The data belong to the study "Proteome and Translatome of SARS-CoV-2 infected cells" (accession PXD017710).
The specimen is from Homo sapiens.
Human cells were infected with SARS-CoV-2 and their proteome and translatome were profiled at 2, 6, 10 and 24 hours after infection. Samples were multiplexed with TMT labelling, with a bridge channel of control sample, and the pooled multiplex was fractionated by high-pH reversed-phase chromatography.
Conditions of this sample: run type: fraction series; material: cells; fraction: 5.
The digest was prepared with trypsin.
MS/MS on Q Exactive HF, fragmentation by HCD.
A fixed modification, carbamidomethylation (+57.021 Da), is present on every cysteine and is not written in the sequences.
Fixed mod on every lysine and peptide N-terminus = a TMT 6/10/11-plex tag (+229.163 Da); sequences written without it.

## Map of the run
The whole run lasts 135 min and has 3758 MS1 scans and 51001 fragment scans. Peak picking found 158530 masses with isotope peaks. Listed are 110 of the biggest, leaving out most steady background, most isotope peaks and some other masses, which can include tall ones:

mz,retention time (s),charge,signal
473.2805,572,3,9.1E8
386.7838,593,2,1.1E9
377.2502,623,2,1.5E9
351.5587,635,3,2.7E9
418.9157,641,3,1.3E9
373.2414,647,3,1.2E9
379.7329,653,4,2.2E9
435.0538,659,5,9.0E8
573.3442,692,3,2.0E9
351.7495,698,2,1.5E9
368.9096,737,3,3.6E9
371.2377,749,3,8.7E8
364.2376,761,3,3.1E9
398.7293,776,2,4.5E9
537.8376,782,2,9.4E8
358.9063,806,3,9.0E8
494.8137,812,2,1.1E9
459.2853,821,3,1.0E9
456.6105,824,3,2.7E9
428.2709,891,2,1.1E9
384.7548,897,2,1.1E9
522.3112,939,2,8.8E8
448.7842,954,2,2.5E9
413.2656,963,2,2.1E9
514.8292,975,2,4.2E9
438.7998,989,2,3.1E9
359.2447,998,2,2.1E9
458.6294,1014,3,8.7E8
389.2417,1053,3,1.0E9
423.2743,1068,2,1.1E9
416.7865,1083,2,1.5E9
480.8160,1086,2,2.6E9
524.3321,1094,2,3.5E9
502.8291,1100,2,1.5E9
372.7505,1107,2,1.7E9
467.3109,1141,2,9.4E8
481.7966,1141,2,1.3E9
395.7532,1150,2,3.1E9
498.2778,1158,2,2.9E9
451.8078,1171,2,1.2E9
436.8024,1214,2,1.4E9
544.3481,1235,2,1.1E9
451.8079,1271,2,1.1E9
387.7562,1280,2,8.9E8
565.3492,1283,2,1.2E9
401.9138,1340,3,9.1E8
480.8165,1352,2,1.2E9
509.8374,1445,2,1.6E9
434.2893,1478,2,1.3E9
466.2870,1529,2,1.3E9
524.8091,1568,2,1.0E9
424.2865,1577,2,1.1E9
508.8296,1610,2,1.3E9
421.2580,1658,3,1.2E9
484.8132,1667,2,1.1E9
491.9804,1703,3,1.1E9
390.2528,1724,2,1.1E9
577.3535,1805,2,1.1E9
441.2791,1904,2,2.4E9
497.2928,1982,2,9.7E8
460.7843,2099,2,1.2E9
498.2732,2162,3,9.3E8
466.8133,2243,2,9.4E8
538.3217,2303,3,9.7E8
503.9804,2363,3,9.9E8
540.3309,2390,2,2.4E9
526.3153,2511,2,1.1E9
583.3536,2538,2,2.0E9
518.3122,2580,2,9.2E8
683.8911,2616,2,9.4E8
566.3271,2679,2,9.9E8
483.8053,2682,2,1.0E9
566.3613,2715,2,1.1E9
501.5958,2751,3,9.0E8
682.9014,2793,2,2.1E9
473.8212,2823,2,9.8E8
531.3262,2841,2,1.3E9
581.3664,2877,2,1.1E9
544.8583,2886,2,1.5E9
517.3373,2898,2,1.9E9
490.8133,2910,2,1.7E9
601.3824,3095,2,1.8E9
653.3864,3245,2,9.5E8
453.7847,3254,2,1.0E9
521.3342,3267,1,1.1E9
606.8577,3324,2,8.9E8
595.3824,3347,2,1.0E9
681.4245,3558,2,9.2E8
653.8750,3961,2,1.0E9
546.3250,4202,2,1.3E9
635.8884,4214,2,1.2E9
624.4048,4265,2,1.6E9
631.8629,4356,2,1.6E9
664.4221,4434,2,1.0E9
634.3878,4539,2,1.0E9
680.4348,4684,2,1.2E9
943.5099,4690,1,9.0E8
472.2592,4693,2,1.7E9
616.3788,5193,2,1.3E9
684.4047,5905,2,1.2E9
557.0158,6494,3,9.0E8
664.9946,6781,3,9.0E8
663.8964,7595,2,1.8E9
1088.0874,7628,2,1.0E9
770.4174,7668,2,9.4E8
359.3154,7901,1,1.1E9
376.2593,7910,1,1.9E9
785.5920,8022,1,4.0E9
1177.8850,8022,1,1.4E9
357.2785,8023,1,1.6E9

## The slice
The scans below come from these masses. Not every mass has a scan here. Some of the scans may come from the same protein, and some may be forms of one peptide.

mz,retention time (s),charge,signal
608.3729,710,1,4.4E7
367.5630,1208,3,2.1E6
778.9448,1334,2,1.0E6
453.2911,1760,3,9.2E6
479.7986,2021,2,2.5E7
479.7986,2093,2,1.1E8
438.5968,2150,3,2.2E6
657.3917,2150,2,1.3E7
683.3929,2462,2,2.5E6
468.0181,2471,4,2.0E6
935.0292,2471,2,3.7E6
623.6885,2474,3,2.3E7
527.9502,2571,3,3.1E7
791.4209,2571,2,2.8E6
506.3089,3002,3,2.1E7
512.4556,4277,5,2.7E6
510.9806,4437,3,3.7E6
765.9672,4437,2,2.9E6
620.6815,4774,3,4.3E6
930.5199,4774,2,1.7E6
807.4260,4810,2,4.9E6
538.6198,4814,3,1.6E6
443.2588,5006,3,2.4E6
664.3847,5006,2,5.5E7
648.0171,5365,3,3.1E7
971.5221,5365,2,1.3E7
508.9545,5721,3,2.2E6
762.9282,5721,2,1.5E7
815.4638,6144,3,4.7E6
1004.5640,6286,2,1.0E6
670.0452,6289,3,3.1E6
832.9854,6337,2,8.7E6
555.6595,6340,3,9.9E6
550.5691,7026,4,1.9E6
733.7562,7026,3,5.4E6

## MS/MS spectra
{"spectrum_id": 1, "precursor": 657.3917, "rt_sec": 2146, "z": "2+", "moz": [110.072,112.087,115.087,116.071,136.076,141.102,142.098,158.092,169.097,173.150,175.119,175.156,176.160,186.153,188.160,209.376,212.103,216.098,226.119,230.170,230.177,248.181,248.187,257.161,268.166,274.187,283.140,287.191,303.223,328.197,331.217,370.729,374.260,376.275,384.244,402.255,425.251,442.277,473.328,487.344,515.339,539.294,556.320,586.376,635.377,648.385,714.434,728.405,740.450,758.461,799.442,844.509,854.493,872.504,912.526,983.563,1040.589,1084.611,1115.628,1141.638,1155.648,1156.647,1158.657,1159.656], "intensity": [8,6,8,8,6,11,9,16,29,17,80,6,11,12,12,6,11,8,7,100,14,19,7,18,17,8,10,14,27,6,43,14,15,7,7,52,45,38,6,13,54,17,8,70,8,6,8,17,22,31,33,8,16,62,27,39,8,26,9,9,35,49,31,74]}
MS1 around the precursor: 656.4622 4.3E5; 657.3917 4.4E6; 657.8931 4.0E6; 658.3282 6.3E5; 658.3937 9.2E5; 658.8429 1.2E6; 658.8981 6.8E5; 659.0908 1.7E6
Putative IDs:
* TALAATNPAVR [almost certain]
Protein: Cytoskeleton-associated protein 5 (CKAP5, Q14008)
Assignments:
Imm-R-NH3 112.087
internal PA-CO 141.102
y1-NH3 158.092
internal PA 169.097
y1 175.119
internal NP 212.103
internal TN 216.098
cleaved tag 230.170
y2-NH3 257.161
internal PAV 268.166
y2 274.187
internal NPA 283.140
a1 303.223
y3-NH3 328.197
b1 331.217
a2 374.260
b2-H2O 384.244
b2 402.255
y4-NH3 425.251
y4 442.277
a3 487.344
b3 515.339
y5-NH3 539.294
y5 556.320
b4 586.376
prec-H2O++ 648.385
y7 728.405
b6-H2O 740.450
b6 758.461
y8 799.442
a7 844.509
b7-H2O 854.493
b7 872.504
y9 912.526
y10 983.563
b9 1040.589

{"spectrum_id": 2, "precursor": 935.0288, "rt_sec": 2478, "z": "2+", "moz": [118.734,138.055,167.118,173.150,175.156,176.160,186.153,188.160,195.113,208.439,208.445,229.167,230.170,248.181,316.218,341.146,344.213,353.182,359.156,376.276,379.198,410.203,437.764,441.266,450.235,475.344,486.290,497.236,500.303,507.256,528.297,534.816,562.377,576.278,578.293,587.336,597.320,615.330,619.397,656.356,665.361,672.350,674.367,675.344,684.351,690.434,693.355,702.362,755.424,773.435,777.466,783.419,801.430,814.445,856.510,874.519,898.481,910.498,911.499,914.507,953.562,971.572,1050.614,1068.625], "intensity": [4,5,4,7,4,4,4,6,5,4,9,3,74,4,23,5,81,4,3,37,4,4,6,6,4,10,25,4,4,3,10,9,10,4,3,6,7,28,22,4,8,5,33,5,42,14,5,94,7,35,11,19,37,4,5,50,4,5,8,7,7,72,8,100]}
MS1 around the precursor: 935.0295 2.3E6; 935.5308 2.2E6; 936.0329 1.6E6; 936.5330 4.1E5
Putative IDs:
* NPSSSVPPPSAGSVK [almost certain]
Protein: LIM domain only protein 7 (LMO7, Q8WWI1)
Assignments:
internal PP-CO 167.118
internal PP 195.113
cleaved tag 230.170
a1 316.218
b1 344.213
internal PPSA 353.182
internal PSSS 359.156
y1 376.276
internal PPPS 379.198
internal PPSAG 410.203
y7++ 437.764
b2 441.266
internal PPPSA 450.235
y2 475.344
y8++ 486.290
internal PPSAGS 497.236
a3 500.303
internal PPPSAG 507.256
b3 528.297
y9++ 534.816
y3 562.377
a4 587.336
b4-H2O 597.320
b4 615.330
y4 619.397
a5 674.367
b5-H2O 684.351
y5 690.434
b5 702.362
a6 773.435
y6 777.466
b6-H2O 783.419
b6 801.430
y7-H2O 856.510
y7 874.519
b7 898.481
y8-H2O 953.562
y8 971.572
y9-H2O 1050.614
y9 1068.625

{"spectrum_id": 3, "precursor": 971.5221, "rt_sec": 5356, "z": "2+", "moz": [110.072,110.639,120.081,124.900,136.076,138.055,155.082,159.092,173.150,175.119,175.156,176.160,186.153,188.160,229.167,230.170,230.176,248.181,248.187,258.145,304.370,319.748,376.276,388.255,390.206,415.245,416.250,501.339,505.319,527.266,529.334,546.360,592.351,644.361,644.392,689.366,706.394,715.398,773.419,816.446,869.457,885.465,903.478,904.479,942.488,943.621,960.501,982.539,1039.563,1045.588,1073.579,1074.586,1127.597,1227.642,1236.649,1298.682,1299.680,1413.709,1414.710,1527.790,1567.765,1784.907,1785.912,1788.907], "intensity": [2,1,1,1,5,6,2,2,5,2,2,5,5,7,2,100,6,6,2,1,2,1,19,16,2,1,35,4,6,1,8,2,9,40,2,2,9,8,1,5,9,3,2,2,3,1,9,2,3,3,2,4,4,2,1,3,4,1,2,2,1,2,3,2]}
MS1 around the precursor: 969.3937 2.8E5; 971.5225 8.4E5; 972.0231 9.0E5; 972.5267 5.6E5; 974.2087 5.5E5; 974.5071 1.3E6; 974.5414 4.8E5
Putative IDs:
* WIDATSGIYNSEK [almost certain]
Protein: LIM domain only protein 7 (LMO7, Q8WWI1)
Assignments:
Imm-Y 136.076
Imm-W 159.092
cleaved tag 230.170
internal SGI 258.145
y1 376.276
a1 388.255
b1 416.250
a2 501.339
y2 505.319
b2 529.334
y3 592.351
b3 644.361
y4-NH3 689.366
y4 706.394
b4 715.398
b5 816.446
y5 869.457
b6-H2O 885.465
b6 903.478
b6 13C 904.479
b7-H2O 942.488
b7 960.501
y6 982.539
y7 1039.563
a8 1045.588
b8 1073.579
y9 1227.642
b9 1236.649
y10 1298.682
y10 13C 1299.680
y11 1413.709
y11 13C 1414.710

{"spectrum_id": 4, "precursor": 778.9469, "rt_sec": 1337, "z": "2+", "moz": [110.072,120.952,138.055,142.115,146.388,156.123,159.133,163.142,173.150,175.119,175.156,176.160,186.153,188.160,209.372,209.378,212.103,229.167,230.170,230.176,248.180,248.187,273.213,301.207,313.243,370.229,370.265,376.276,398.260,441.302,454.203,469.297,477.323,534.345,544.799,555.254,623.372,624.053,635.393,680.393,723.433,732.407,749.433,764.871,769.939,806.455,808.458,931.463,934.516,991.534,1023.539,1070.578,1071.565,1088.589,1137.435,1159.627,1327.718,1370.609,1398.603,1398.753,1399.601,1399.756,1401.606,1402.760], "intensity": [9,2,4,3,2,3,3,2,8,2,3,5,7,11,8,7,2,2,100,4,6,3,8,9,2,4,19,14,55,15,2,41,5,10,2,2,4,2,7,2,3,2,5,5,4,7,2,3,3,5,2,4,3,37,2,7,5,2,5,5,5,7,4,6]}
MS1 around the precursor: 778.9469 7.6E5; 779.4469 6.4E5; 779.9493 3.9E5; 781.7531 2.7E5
Putative IDs:
* PAAPGGAGNTGTK [almost certain]
Protein: Cytoskeleton-associated protein 5 (CKAP5, Q14008)
Assignments:
internal PGG 212.103
cleaved tag 230.170
a2 370.265
y1 376.276
b2 398.260
a3 441.302
internal PGGAGN 454.203
b3 469.297
y2 477.323
y3 534.345
y10++ 544.799
b5 623.372
y4 635.393
b6 680.393
y5-NH3 732.407
y5 749.433
prec-H2O++ 769.939
y6 806.455
b8 808.458
y8 934.516
y9 991.534
b10 1023.539
y10-H2O 1070.578
y10-NH3 1071.565
y10 1088.589
y11 1159.627

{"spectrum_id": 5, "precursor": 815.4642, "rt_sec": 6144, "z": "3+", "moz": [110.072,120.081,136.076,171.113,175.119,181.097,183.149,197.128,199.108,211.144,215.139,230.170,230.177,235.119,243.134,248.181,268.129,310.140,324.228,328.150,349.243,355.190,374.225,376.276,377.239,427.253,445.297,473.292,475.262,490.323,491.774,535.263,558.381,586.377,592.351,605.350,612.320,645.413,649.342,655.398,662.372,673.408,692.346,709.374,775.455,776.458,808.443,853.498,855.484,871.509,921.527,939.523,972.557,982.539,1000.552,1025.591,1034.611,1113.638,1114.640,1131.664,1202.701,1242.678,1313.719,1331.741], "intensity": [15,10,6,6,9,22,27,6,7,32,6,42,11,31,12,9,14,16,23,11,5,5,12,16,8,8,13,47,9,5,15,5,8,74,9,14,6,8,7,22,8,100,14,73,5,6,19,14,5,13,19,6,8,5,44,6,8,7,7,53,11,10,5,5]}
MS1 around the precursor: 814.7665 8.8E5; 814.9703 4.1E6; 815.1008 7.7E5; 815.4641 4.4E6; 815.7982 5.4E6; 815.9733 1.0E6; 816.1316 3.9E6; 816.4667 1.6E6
Putative IDs:
* GSVISPTELEAPILVPHTAQR [almost certain]
Protein: Vacuolar protein sorting-associated protein 52 homolog (VPS52, Q8N1B4)
Assignments:
Imm-H 110.072
internal PT-CO 171.113
y1 175.119
internal PT-H2O 181.097
internal PI-CO 183.149
internal VP 197.128
internal PT 199.108
internal PI 211.144
internal EL-CO 215.139
cleaved tag 230.170
internal PH 235.119
internal EL 243.134
internal PTE-H2O 310.140
internal PIL 324.228
internal PTE 328.150
y6++ 355.190
b2 374.225
a3 445.297
b3 473.292
y4 475.262
internal PHTAQ 535.263
a4 558.381
b4 586.377
y5 612.320
a5 645.413
b5-H2O 655.398
b5 673.408
y6-NH3 692.346
y6 709.374
y7 808.443
b7-H2O 853.498
b7 871.509
y8 921.527
a8 972.557
b8-H2O 982.539
b8 1000.552
y9 1034.611
b9 1113.638
y10-NH3 1114.640
y10 1131.664
y11 1202.701
b10 1242.678
b11 1313.719
y12 1331.741

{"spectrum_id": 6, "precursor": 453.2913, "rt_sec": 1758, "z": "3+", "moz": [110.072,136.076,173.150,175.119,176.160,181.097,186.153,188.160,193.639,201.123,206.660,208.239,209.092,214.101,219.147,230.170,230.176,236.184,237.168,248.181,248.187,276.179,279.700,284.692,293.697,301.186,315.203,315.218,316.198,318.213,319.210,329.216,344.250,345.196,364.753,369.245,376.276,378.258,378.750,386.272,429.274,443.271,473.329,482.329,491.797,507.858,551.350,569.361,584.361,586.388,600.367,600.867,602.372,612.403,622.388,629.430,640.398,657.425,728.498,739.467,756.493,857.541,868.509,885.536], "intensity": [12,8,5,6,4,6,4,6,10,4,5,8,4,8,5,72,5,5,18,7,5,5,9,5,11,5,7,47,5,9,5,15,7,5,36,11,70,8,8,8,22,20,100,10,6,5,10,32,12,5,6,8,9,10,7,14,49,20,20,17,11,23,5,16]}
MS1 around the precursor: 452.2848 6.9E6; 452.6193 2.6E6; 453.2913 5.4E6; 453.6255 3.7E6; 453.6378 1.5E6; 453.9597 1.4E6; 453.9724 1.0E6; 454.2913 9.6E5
Putative IDs:
* RISAVEPK [almost certain]
Protein: LIM domain only protein 7 (LMO7, Q8WWI1)
Assignments:
b1++ 193.639
internal IS 201.123
cleaved tag 230.170
y2++ 237.168
b3-H2O++ 284.692
b3++ 293.697
b4++ 329.216
y1 376.276
b5++ 378.750
b1 386.272
b6++ 443.271
y2 473.329
b2-NH3 482.329
b7++ 491.797
b3-NH3 569.361
y3-H2O 584.361
b3 586.388
y3 602.372
a4 629.430
b4-NH3 640.398
b4 657.425
a5 728.498
b5-NH3 739.467
b5 756.493
a6 857.541
b6-NH3 868.509
b6 885.536

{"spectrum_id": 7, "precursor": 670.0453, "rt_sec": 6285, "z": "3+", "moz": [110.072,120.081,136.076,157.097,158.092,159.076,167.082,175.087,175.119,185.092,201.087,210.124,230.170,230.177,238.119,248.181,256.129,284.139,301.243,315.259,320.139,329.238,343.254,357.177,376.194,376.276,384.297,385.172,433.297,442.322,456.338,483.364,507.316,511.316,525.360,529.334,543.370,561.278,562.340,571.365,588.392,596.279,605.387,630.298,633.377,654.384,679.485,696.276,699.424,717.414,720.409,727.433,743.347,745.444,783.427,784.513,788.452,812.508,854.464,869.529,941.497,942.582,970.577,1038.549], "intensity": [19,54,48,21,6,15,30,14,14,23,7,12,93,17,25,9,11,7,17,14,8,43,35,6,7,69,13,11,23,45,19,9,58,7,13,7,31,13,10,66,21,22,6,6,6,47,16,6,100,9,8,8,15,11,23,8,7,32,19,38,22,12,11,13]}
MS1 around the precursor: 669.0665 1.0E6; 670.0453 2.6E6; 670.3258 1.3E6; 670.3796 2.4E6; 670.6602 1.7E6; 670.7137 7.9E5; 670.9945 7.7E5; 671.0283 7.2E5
Putative IDs:
* VIEQLGTPSAEFMK [almost certain]
Protein: Mitogen-activated protein kinase 9 (MAPK9, P45984)
Assignments:
Imm-F 120.081
internal PS-CO 157.097
internal GT 159.076
internal PS-H2O 167.082
internal PS 185.092
internal AE 201.087
cleaved tag 230.170
internal GTP-H2O 238.119
internal GTP 256.129
a1 301.243
b1 329.238
internal TPSA 357.177
y1 376.276
internal PSAE 385.172
b2 442.322
y2 507.316
a3 543.370
b3 571.365
y3 654.384
b4 699.424
y4 783.427
a5 784.513
b5 812.508
y5 854.464
b6 869.529
y6 941.497
a7 942.582
b7 970.577
y7 1038.549

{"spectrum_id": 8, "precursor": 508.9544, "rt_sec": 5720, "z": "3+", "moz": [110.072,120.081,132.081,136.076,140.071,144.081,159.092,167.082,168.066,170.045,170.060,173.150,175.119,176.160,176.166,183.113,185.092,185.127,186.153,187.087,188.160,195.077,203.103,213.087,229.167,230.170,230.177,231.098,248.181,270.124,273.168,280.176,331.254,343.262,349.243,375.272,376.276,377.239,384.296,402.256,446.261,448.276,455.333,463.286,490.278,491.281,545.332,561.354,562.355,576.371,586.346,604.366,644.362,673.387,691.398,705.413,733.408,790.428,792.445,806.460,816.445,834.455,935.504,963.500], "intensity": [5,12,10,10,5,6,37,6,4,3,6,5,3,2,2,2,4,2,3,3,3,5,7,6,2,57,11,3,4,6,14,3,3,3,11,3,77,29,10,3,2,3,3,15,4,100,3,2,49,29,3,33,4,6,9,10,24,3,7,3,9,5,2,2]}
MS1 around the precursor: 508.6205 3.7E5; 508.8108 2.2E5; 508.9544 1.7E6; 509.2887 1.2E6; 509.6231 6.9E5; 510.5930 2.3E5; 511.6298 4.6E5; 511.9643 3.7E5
Putative IDs:
* FNLETEWK [almost certain]
Protein: Dynamin-like GTPase OPA1, mitochondrial (OPA1, O60313)
Assignments:
Imm-F 120.081
Imm-W 159.092
internal ET-CO 203.103
internal ET-H2O 213.087
cleaved tag 230.170
internal ET 231.098
y2-NH3++ 273.168
a1 349.243
y1 376.276
b1 377.239
a2 463.286
b2 491.281
y2-NH3 545.332
y2 562.355
a3 576.371
b3 604.366
y3-H2O 673.387
y3 691.398
a4 705.413
b4 733.408
y4 792.445
a5 806.460
b5-H2O 816.445
b5 834.455
a6 935.504
b6 963.500

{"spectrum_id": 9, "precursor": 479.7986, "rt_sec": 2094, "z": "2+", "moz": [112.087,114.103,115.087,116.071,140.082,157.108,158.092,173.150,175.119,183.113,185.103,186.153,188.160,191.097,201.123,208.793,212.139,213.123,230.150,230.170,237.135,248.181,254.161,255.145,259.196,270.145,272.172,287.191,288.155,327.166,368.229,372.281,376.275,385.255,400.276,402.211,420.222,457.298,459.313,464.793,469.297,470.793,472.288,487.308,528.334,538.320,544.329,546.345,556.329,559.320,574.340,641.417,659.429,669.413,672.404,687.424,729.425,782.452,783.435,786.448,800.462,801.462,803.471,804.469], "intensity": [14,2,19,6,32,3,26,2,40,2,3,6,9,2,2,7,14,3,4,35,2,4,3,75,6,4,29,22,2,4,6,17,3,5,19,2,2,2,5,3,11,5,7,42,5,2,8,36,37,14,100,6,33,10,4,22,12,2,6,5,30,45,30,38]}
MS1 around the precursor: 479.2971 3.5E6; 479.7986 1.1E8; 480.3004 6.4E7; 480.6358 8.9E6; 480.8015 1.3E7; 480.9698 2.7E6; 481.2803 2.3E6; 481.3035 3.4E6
Putative IDs:
* GISSLPR [almost certain]
Protein: LIM domain only protein 7 (LMO7, Q8WWI1)
Assignments:
Imm-R-NH3 112.087
y1-H2O 157.108
y1-NH3 158.092
y1 175.119
internal IS-H2O 183.113
internal IS 201.123
cleaved tag 230.170
y2-H2O 254.161
y2-NH3 255.145
a1 259.196
internal ISS-H2O 270.145
y2 272.172
b1 287.191
internal ISS 288.155
y3-NH3 368.229
a2 372.281
y3 385.255
b2 400.276
a3 459.313
b3-H2O 469.297
prec-H2O++ 470.793
y4 472.288
b3 487.308
a4 546.345
b4-H2O 556.329
y5 559.320
b4 574.340
a5 659.429
b5-H2O 669.413
y6 672.404
b5 687.424

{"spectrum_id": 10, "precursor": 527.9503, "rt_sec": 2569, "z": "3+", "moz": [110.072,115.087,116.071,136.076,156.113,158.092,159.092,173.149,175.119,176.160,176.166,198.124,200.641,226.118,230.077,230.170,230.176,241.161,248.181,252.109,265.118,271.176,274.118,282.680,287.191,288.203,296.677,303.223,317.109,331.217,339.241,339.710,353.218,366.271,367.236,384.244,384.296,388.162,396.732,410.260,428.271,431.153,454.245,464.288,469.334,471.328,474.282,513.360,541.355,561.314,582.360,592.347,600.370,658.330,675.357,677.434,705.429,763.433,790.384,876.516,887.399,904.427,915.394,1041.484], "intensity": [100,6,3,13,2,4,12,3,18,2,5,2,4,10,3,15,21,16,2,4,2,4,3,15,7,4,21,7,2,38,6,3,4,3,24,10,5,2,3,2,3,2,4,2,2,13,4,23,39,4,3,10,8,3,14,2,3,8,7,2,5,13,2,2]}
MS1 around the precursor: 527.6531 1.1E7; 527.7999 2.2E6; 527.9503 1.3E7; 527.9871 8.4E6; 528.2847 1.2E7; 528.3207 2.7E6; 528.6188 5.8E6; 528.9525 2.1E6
Putative IDs:
* TPLHNDNSWIR [almost certain]
Protein: LIM domain only protein 7 (LMO7, Q8WWI1)
Assignments:
Imm-H 110.072
y1-NH3 158.092
Imm-W 159.092
y1 175.119
internal ND 230.077
cleaved tag 230.170
internal HN 252.109
y2-NH3 271.176
internal SW 274.118
y2 288.203
a1 303.223
internal DNS 317.109
b1 331.217
b4++ 339.710
internal NSW 388.162
b5++ 396.732
b2-H2O 410.260
b2 428.271
internal NDNS 431.153
b6++ 454.245
y3 474.282
a3 513.360
b3 541.355
y4 561.314
y5-NH3 658.330
y5 675.357
y6 790.384
y7-NH3 887.399
y7 904.427
y8 1041.484

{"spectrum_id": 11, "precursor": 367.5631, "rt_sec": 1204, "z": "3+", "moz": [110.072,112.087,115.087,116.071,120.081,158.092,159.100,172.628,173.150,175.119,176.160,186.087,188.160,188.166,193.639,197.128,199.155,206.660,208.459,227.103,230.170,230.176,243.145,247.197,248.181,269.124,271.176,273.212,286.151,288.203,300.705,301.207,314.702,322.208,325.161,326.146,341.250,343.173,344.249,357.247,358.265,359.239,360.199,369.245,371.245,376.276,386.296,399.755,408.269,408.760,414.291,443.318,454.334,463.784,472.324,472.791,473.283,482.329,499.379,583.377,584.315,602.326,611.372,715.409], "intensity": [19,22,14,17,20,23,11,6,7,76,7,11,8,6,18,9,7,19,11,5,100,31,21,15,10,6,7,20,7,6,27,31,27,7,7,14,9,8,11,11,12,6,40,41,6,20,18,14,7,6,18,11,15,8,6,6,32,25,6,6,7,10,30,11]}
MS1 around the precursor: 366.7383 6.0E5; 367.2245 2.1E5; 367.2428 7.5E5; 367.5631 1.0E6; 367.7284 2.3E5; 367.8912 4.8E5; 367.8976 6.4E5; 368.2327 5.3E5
Putative IDs:
* RLELGQR [almost certain]
Protein: E3 ubiquitin-protein ligase LRSAM1 (LRSAM1, Q6UWE0)
Assignments:
Imm-R-NH3 112.087
y1-NH3 158.092
y1 175.119
b1++ 193.639
cleaved tag 230.170
y2-NH3 286.151
b3++ 314.702
y3-NH3 343.173
y3 360.199
b4++ 371.245
b5++ 399.755
b6++ 463.784
y4 473.283
b2-NH3 482.329
y5-H2O 584.315
y5 602.326
b3-NH3 611.372
y6 715.409

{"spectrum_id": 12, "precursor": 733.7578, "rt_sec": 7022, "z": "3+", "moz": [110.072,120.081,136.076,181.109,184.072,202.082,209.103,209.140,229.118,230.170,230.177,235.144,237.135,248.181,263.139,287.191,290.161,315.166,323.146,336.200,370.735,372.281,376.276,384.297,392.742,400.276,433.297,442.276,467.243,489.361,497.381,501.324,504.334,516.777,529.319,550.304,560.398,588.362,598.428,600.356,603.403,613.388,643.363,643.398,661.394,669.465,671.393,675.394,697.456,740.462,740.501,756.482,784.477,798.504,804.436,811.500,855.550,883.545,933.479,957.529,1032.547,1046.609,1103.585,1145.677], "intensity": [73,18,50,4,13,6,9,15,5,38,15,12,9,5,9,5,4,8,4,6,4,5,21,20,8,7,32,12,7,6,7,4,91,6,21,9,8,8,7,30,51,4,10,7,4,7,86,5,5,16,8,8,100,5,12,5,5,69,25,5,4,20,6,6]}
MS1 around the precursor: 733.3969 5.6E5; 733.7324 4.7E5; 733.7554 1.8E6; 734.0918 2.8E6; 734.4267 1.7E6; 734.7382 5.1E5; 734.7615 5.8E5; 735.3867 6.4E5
Putative IDs:
* GLEAALVYVENAHVAGK [almost certain]
Protein: Cytoskeleton-associated protein 5 (CKAP5, Q14008)
Assignments:
Imm-H 110.072
Imm-Y 136.076
internal AH-CO 181.109
internal AH 209.103
internal HV-CO 209.140
internal VE 229.118
cleaved tag 230.170
internal VY-CO 235.144
internal HV 237.135
internal VY 263.139
b1 287.191
internal NAH 323.146
y5++ 370.735
a2 372.281
y1 376.276
b2 400.276
y2 433.297
a3 501.324
y3 504.334
b3 529.319
b4 600.356
y4 603.403
a5 643.398
b5 671.393
y5 740.462
a6 756.482
b6 784.477
y6 811.500
a7 855.550
b7 883.545
b8 1046.609
b9 1145.677

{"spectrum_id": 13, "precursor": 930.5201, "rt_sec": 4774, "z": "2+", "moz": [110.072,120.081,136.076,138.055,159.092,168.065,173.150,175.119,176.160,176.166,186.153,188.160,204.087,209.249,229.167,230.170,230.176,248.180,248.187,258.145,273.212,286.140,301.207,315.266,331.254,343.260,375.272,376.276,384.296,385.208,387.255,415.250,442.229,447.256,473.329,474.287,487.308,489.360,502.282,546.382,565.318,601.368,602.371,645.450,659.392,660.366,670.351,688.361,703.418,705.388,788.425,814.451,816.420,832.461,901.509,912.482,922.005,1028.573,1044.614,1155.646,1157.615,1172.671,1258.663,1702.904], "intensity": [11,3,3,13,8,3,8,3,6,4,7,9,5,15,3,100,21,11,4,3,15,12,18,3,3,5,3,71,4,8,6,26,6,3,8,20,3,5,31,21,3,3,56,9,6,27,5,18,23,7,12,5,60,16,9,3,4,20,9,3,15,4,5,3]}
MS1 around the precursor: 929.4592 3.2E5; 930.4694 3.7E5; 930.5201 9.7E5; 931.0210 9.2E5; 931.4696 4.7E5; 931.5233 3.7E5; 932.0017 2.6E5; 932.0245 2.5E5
Putative IDs:
* ANSWQLVETPEK [almost certain]
Protein: Disks large-associated protein 4 (DLGAP4, Q9Y2H0)
Assignments:
Imm-W 159.092
cleaved tag 230.170
a1 273.212
b1 301.207
y1 376.276
a2 387.255
b2 415.250
a3 474.287
y2-H2O 487.308
b3 502.282
y3 602.371
a4 660.366
b4-H2O 670.351
b4 688.361
y4 703.418
a5 788.425
y5-H2O 814.451
b5 816.420
y5 832.461
b6-NH3 912.482
prec-NH3++ 922.005
b7 1028.573
y7 1044.614
y8-NH3 1155.646
b8 1157.615
y8 1172.671
b9 1258.663

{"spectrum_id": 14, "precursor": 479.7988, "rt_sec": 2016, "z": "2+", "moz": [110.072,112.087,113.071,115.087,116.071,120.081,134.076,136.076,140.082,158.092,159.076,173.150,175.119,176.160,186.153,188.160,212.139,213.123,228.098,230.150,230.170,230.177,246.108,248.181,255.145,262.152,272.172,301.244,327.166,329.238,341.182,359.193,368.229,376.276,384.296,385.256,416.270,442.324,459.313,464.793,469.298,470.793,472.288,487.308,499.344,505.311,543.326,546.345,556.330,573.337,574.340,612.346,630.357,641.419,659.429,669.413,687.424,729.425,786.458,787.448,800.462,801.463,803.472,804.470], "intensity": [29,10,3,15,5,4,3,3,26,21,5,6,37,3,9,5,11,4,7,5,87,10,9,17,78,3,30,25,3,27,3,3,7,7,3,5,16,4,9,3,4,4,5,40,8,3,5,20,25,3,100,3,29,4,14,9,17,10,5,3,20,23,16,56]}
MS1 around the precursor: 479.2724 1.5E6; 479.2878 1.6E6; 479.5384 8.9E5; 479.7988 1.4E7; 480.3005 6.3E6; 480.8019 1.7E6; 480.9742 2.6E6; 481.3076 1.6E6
Putative IDs:
* VSASLPR [almost certain]
Protein: LIM domain only protein 7 (LMO7, Q8WWI1)
Assignments:
Imm-R-NH3 112.087
y1-NH3 158.092
internal SA 159.076
y1 175.119
internal SAS-H2O 228.098
cleaved tag 230.170
internal SAS 246.108
y2-NH3 255.145
y2 272.172
a1 301.244
b1 329.238
internal SASL 359.193
y3-NH3 368.229
y3 385.256
b2 416.270
a3 459.313
b3-H2O 469.298
prec-H2O++ 470.793
y4 472.288
b3 487.308
y5 543.326
a4 546.345
b4-H2O 556.330
b4 574.340
y6-H2O 612.346
y6 630.357
a5 659.429
b5-H2O 669.413
b5 687.424

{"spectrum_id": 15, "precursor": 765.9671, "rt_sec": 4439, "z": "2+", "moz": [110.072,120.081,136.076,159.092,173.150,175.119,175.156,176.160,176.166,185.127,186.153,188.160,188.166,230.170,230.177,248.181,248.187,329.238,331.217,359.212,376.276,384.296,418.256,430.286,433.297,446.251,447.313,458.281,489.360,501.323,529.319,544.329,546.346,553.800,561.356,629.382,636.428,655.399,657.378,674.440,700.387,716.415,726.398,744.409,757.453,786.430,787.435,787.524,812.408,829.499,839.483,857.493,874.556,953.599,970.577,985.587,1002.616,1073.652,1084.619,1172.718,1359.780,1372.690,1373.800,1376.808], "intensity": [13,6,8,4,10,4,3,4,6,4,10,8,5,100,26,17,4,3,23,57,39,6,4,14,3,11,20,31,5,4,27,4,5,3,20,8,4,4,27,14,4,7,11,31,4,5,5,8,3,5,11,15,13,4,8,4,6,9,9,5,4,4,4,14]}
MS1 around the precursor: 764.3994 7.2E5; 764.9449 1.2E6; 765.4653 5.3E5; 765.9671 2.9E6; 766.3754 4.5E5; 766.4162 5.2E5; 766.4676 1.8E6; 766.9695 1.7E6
Putative IDs:
* EVAQSLLNAK [almost certain]
Protein: Kinetochore protein Spc24 (SPC24, Q8NBT2)
Assignments:
cleaved tag 230.170
a1 331.217
b1 359.212
y1 376.276
a2 430.286
y2 447.313
b2 458.281
a3 501.323
b3 529.319
y3-NH3 544.329
y3 561.356
a4 629.382
b4 657.378
y4 674.440
a5 716.415
b5-H2O 726.398
b5 744.409
prec-NH3++ 757.453
y5 787.524
a6 829.499
b6-H2O 839.483
b6 857.493
y6 874.556
b7 970.577
y7-NH3 985.587
y7 1002.616
y8 1073.652
b8 1084.619
y9 1172.718

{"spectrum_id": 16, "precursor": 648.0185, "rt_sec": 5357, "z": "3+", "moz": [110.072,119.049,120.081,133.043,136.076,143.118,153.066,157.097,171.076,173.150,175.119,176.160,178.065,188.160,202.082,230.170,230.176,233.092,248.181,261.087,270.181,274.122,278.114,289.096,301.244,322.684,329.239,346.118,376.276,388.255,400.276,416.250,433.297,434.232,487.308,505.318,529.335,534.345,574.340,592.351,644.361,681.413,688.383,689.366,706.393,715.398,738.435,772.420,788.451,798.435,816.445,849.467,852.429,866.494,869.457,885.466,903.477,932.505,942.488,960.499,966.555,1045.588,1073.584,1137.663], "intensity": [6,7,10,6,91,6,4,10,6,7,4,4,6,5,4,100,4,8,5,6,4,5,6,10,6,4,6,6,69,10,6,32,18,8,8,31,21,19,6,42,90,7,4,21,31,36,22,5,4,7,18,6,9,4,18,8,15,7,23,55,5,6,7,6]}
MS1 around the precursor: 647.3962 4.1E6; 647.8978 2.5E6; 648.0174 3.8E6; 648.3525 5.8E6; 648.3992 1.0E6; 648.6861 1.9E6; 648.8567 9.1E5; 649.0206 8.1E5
Same neutral mass as scan 3, in a different charge state and at about the same time. The peaks in common include scan 3's b6, b7, b8, y1, y2, y3, y4 and y5.
Putative IDs:
* WIDATSGIYNSEK [almost certain]
Protein: LIM domain only protein 7 (LMO7, Q8WWI1)
Assignments:
Imm-Y 136.076
internal NS 202.082
cleaved tag 230.170
internal YN 278.114
y1 376.276
a1 388.255
b1 416.250
y2-H2O 487.308
y2 505.318
b2 529.335
y3-H2O 574.340
y3 592.351
b3 644.361
y4-H2O 688.383
y4-NH3 689.366
y4 706.393
b4 715.398
a5 788.451
b5-H2O 798.435
b5 816.445
y5-NH3 852.429
y5 869.457
b6-H2O 885.466
b6 903.477
a7 932.505
b7-H2O 942.488
b7 960.499
a8 1045.588
b8 1073.584

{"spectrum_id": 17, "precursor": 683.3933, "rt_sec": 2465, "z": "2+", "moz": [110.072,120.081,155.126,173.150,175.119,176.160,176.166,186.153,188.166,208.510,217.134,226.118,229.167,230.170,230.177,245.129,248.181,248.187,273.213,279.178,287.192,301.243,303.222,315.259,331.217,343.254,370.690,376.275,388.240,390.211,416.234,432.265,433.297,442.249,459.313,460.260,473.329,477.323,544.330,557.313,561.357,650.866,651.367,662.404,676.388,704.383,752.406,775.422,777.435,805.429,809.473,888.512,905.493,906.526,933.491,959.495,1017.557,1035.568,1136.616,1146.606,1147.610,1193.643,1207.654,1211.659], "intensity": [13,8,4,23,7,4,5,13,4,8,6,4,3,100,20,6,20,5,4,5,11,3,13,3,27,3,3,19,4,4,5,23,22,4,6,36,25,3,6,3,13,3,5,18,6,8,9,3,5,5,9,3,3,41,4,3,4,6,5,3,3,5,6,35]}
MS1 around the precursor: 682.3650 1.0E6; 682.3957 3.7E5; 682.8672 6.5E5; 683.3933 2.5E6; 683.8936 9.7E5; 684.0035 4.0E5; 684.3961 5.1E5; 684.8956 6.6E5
Putative IDs:
* TEPFTQGK [almost certain]
Protein: A-kinase anchor protein 12 (AKAP12, Q02952)
Assignments:
Imm-F 120.081
cleaved tag 230.170
a1 303.222
b1 331.217
y1 376.275
a2 432.265
y2 433.297
b2-H2O 442.249
b2 460.260
y3-NH3 544.330
b3 557.313
y3 561.357
y4 662.404
a4 676.388
b4 704.383
a5 777.435
b5 805.429
y5 809.473
y6-H2O 888.512
a6 905.493
y6 906.526
b6 933.491
y7-H2O 1017.557
y7 1035.568

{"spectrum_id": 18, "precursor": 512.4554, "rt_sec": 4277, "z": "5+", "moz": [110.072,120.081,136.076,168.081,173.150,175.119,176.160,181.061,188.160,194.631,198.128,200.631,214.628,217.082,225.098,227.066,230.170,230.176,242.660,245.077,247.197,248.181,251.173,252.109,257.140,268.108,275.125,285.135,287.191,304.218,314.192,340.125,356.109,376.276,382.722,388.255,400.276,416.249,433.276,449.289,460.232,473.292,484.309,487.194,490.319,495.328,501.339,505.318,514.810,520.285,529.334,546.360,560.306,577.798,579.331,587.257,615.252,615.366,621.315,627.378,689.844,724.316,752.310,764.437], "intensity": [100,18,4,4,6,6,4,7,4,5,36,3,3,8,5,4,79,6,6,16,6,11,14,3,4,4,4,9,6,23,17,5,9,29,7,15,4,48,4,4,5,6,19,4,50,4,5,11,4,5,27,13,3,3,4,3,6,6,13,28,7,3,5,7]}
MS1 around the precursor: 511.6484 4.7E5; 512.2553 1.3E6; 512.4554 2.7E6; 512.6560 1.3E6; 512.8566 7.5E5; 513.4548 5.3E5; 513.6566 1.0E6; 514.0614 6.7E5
Putative IDs:
* WLQDEMFHSDFQHHNK isolated at M+1 [almost certain]
Protein: Cytoskeleton-associated protein 5 (CKAP5, Q14008)
Assignments:
Imm-H 110.072
Imm-F 120.081
internal DE-CO 217.082
internal HS 225.098
internal DE-H2O 227.066
cleaved tag 230.170
internal DE 245.077
internal HN 252.109
internal FH-CO 257.140
internal HH 275.125
internal FH 285.135
y3++ 314.192
internal HSD 340.125
y1 376.276
y4++ 382.722
a1 388.255
b1 416.249
y9+++ 460.232
y2-NH3 473.292
internal FHSD 487.194
y2 490.319
a2 501.339
y6++ 520.285
b2 529.334
y7++ 577.798
y8++ 621.315
y3 627.378
y9++ 689.844
y4 764.437

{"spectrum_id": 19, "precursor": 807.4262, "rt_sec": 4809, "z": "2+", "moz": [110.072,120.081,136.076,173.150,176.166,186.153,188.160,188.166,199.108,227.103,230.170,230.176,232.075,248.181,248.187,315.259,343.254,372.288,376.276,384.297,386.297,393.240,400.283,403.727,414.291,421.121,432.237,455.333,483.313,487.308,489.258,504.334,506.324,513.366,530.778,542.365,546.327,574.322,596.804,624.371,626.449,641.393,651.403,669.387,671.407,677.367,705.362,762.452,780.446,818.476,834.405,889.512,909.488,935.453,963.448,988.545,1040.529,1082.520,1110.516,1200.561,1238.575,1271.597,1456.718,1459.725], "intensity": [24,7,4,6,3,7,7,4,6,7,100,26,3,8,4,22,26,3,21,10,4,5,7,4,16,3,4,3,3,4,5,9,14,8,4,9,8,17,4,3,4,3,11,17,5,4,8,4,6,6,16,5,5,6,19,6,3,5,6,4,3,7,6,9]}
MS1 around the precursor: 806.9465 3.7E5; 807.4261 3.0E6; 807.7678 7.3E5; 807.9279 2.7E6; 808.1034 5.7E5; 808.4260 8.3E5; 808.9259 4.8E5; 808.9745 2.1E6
Putative IDs:
* LACMEEFQK [almost certain]
Protein: Cytoskeleton-associated protein 5 (CKAP5, Q14008)
Assignments:
Imm-F 120.081
cleaved tag 230.170
a1 315.259
b1 343.254
y1 376.276
a2 386.297
b2 414.291
internal CME 421.121
y2-NH3 487.308
y2 504.334
a3 546.327
b3 574.322
y3 651.403
a4 677.367
b4 705.362
y4 780.446
b5 834.405
y5 909.488
a6 935.453
b6 963.448
y6 1040.529
a7 1082.520
b7 1110.516
y7 1200.561
b8 1238.575
y8 1271.597

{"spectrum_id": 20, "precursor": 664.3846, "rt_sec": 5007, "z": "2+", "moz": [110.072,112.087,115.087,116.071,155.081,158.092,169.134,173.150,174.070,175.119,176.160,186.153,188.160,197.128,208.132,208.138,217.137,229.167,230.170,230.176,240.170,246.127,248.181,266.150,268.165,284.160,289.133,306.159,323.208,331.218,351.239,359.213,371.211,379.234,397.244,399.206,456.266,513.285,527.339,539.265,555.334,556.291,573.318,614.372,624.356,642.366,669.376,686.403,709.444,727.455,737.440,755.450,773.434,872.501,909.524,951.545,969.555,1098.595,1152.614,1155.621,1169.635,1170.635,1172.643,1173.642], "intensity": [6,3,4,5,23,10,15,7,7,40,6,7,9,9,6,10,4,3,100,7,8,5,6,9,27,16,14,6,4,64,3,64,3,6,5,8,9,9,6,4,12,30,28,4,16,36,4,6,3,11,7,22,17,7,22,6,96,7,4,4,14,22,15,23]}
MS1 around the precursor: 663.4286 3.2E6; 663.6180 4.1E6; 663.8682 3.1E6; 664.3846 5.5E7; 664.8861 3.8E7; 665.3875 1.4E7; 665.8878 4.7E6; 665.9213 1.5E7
Putative IDs:
* EPVSLPGIMR [almost certain]
Protein: LIM domain only protein 7 (LMO7, Q8WWI1)
Assignments:
Imm-R-NH3 112.087
internal PG 155.081
y1-NH3 158.092
internal PV-CO 169.134
y1 175.119
internal PV 197.128
cleaved tag 230.170
internal PVS-H2O 266.150
internal LPG 268.165
internal PVS 284.160
y2-NH3 289.133
y2 306.159
a1 331.218
b1 359.213
internal PVSL 397.244
internal PGIM 399.206
b2 456.266
a3 527.339
b3 555.334
y5-NH3 556.291
y5 573.318
a4 614.372
b4-H2O 624.356
b4 642.366
y6-NH3 669.376
y6 686.403
a5 727.455
b5-H2O 737.440
b5 755.450
y7 773.434
y8 872.501
b7 909.524
y9-H2O 951.545
y9 969.555

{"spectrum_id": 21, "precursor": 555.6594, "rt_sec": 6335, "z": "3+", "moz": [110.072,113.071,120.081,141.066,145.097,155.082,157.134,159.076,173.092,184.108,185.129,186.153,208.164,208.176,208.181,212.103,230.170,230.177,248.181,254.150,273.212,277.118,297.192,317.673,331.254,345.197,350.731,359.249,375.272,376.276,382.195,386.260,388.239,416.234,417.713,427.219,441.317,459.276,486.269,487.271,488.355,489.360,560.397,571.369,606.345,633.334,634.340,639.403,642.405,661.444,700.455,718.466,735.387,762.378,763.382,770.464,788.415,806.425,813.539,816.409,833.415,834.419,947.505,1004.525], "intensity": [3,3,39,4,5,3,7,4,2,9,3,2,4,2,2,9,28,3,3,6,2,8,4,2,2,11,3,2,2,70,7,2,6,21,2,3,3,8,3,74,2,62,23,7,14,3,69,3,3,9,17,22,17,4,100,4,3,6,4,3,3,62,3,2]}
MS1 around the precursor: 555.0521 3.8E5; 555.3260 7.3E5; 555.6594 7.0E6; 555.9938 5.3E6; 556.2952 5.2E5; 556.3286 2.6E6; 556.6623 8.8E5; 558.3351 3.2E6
Putative IDs:
* DAAFEALGTALK [almost certain]
Protein: Cytoskeleton-associated protein 5 (CKAP5, Q14008)
Assignments:
Imm-F 120.081
internal GT-H2O 141.066
internal TA-CO 145.097
internal TA-H2O 155.082
internal AL-CO 157.134
internal GT 159.076
internal TA 173.092
internal AL 185.129
cleaved tag 230.170
internal FE 277.118
b1 345.197
y5-H2O++ 350.731
y1-NH3 359.249
y1 376.276
a2 388.239
b2 416.234
a3 459.276
b3 487.271
y2 489.360
y3 560.397
a4 606.345
b4 634.340
y4 661.444
y5-H2O 700.455
y5 718.466
a5 735.387
b5 763.382
a6 806.425
y6-H2O 813.539
b6-H2O 816.409
b6 834.419
b7 947.505
b8 1004.525

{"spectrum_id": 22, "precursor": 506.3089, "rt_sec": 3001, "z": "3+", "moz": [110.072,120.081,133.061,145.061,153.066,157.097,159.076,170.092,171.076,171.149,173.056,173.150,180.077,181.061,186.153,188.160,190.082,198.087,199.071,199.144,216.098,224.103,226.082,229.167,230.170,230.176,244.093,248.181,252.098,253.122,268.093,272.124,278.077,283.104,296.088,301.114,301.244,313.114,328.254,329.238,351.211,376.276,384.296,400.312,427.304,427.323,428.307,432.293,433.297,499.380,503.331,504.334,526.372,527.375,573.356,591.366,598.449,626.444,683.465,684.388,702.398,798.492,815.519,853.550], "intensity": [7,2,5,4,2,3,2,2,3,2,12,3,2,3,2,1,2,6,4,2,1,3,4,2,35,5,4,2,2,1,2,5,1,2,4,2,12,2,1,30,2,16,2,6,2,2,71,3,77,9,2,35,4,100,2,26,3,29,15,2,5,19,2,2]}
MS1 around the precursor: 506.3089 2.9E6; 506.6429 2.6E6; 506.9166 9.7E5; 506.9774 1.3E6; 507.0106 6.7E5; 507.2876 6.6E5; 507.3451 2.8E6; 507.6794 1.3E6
Putative IDs:
* VVVVGDQSAGK [almost certain]
Protein: Dynamin-like GTPase OPA1, mitochondrial (OPA1, O60313)
Assignments:
internal GD-CO 145.061
internal VG 157.097
internal SA 159.076
internal VV-CO 171.149
internal GD 173.056
internal QS-H2O 198.087
internal VV 199.144
internal QS 216.098
cleaved tag 230.170
internal DQ 244.093
internal VGD 272.124
internal GDQ 301.114
a1 301.244
b1 329.238
y5-H2O++ 351.211
y1 376.276
a2 400.312
b2 428.307
y2 433.297
a3 499.380
y3 504.334
b3 527.375
y4-H2O 573.356
y4 591.366
a4 598.449
b4 626.444
b5 683.465
y5-NH3 702.398
b6 798.492

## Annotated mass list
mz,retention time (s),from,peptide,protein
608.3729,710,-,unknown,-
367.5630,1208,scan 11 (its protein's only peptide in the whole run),RLELGQR,LRSAM1 (rests on one peptide)
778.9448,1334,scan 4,PAAPGGAGNTGTK,CKAP5
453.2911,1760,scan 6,RISAVEPK,LMO7
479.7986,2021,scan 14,VSASLPR,LMO7
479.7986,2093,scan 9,GISSLPR,LMO7
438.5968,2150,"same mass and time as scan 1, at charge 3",TALAATNPAVR,CKAP5
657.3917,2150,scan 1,TALAATNPAVR,CKAP5
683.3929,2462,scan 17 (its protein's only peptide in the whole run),TEPFTQGK,AKAP12 (rests on one peptide)
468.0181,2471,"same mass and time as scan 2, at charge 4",NPSSSVPPPSAGSVK,LMO7
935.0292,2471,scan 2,NPSSSVPPPSAGSVK,LMO7
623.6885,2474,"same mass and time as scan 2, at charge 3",NPSSSVPPPSAGSVK,LMO7
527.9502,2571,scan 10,TPLHNDNSWIR,LMO7
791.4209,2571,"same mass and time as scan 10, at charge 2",TPLHNDNSWIR,LMO7
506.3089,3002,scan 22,VVVVGDQSAGK,OPA1
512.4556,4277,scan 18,WLQDEMFHSDFQHHNK isolated at M+1,CKAP5
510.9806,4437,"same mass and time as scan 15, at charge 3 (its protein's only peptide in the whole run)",EVAQSLLNAK,SPC24 (rests on one peptide)
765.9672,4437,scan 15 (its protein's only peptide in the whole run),EVAQSLLNAK,SPC24 (rests on one peptide)
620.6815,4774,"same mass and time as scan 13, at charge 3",ANSWQLVETPEK,DLGAP4
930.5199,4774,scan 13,ANSWQLVETPEK,DLGAP4
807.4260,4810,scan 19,LACMEEFQK,CKAP5
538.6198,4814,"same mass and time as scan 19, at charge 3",LACMEEFQK,CKAP5
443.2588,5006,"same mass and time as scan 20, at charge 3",EPVSLPGIMR,LMO7
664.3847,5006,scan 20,EPVSLPGIMR,LMO7
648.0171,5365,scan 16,WIDATSGIYNSEK,LMO7
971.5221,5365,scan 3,WIDATSGIYNSEK,LMO7
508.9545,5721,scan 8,FNLETEWK,OPA1
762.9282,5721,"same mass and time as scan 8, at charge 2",FNLETEWK,OPA1
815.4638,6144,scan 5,GSVISPTELEAPILVPHTAQR,VPS52
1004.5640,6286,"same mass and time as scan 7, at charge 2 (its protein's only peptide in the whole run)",VIEQLGTPSAEFMK,MAPK9 (rests on one peptide)
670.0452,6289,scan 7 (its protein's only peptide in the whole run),VIEQLGTPSAEFMK,MAPK9 (rests on one peptide)
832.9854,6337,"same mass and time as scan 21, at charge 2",DAAFEALGTALK,CKAP5
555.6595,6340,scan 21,DAAFEALGTALK,CKAP5
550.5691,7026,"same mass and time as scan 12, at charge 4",GLEAALVYVENAHVAGK,CKAP5
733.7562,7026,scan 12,GLEAALVYVENAHVAGK,CKAP5

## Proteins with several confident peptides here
- Scans 1, 4, 12, 18, 19 and 21: 6 peptides of Cytoskeleton-associated protein 5 (CKAP5, Q14008). These scans cover residues 68-84, 457-468, 560-572, 617-625, 762-772 and 1207-1222 of its 2032 residues.
- Scans 2, 3, 6, 9, 10, 14, 16 and 20: 7 peptides of LIM domain only protein 7 (LMO7, Q8WWI1). These scans cover residues 298-305, 892-898, 923-929, 1134-1146, 1478-1488, 1497-1506 and 1561-1575 of its 1683 residues.
- Scans 8 and 22: 2 peptides of Dynamin-like GTPase OPA1, mitochondrial (OPA1, O60313). These scans cover residues 291-301 and 572-579 of its 960 residues.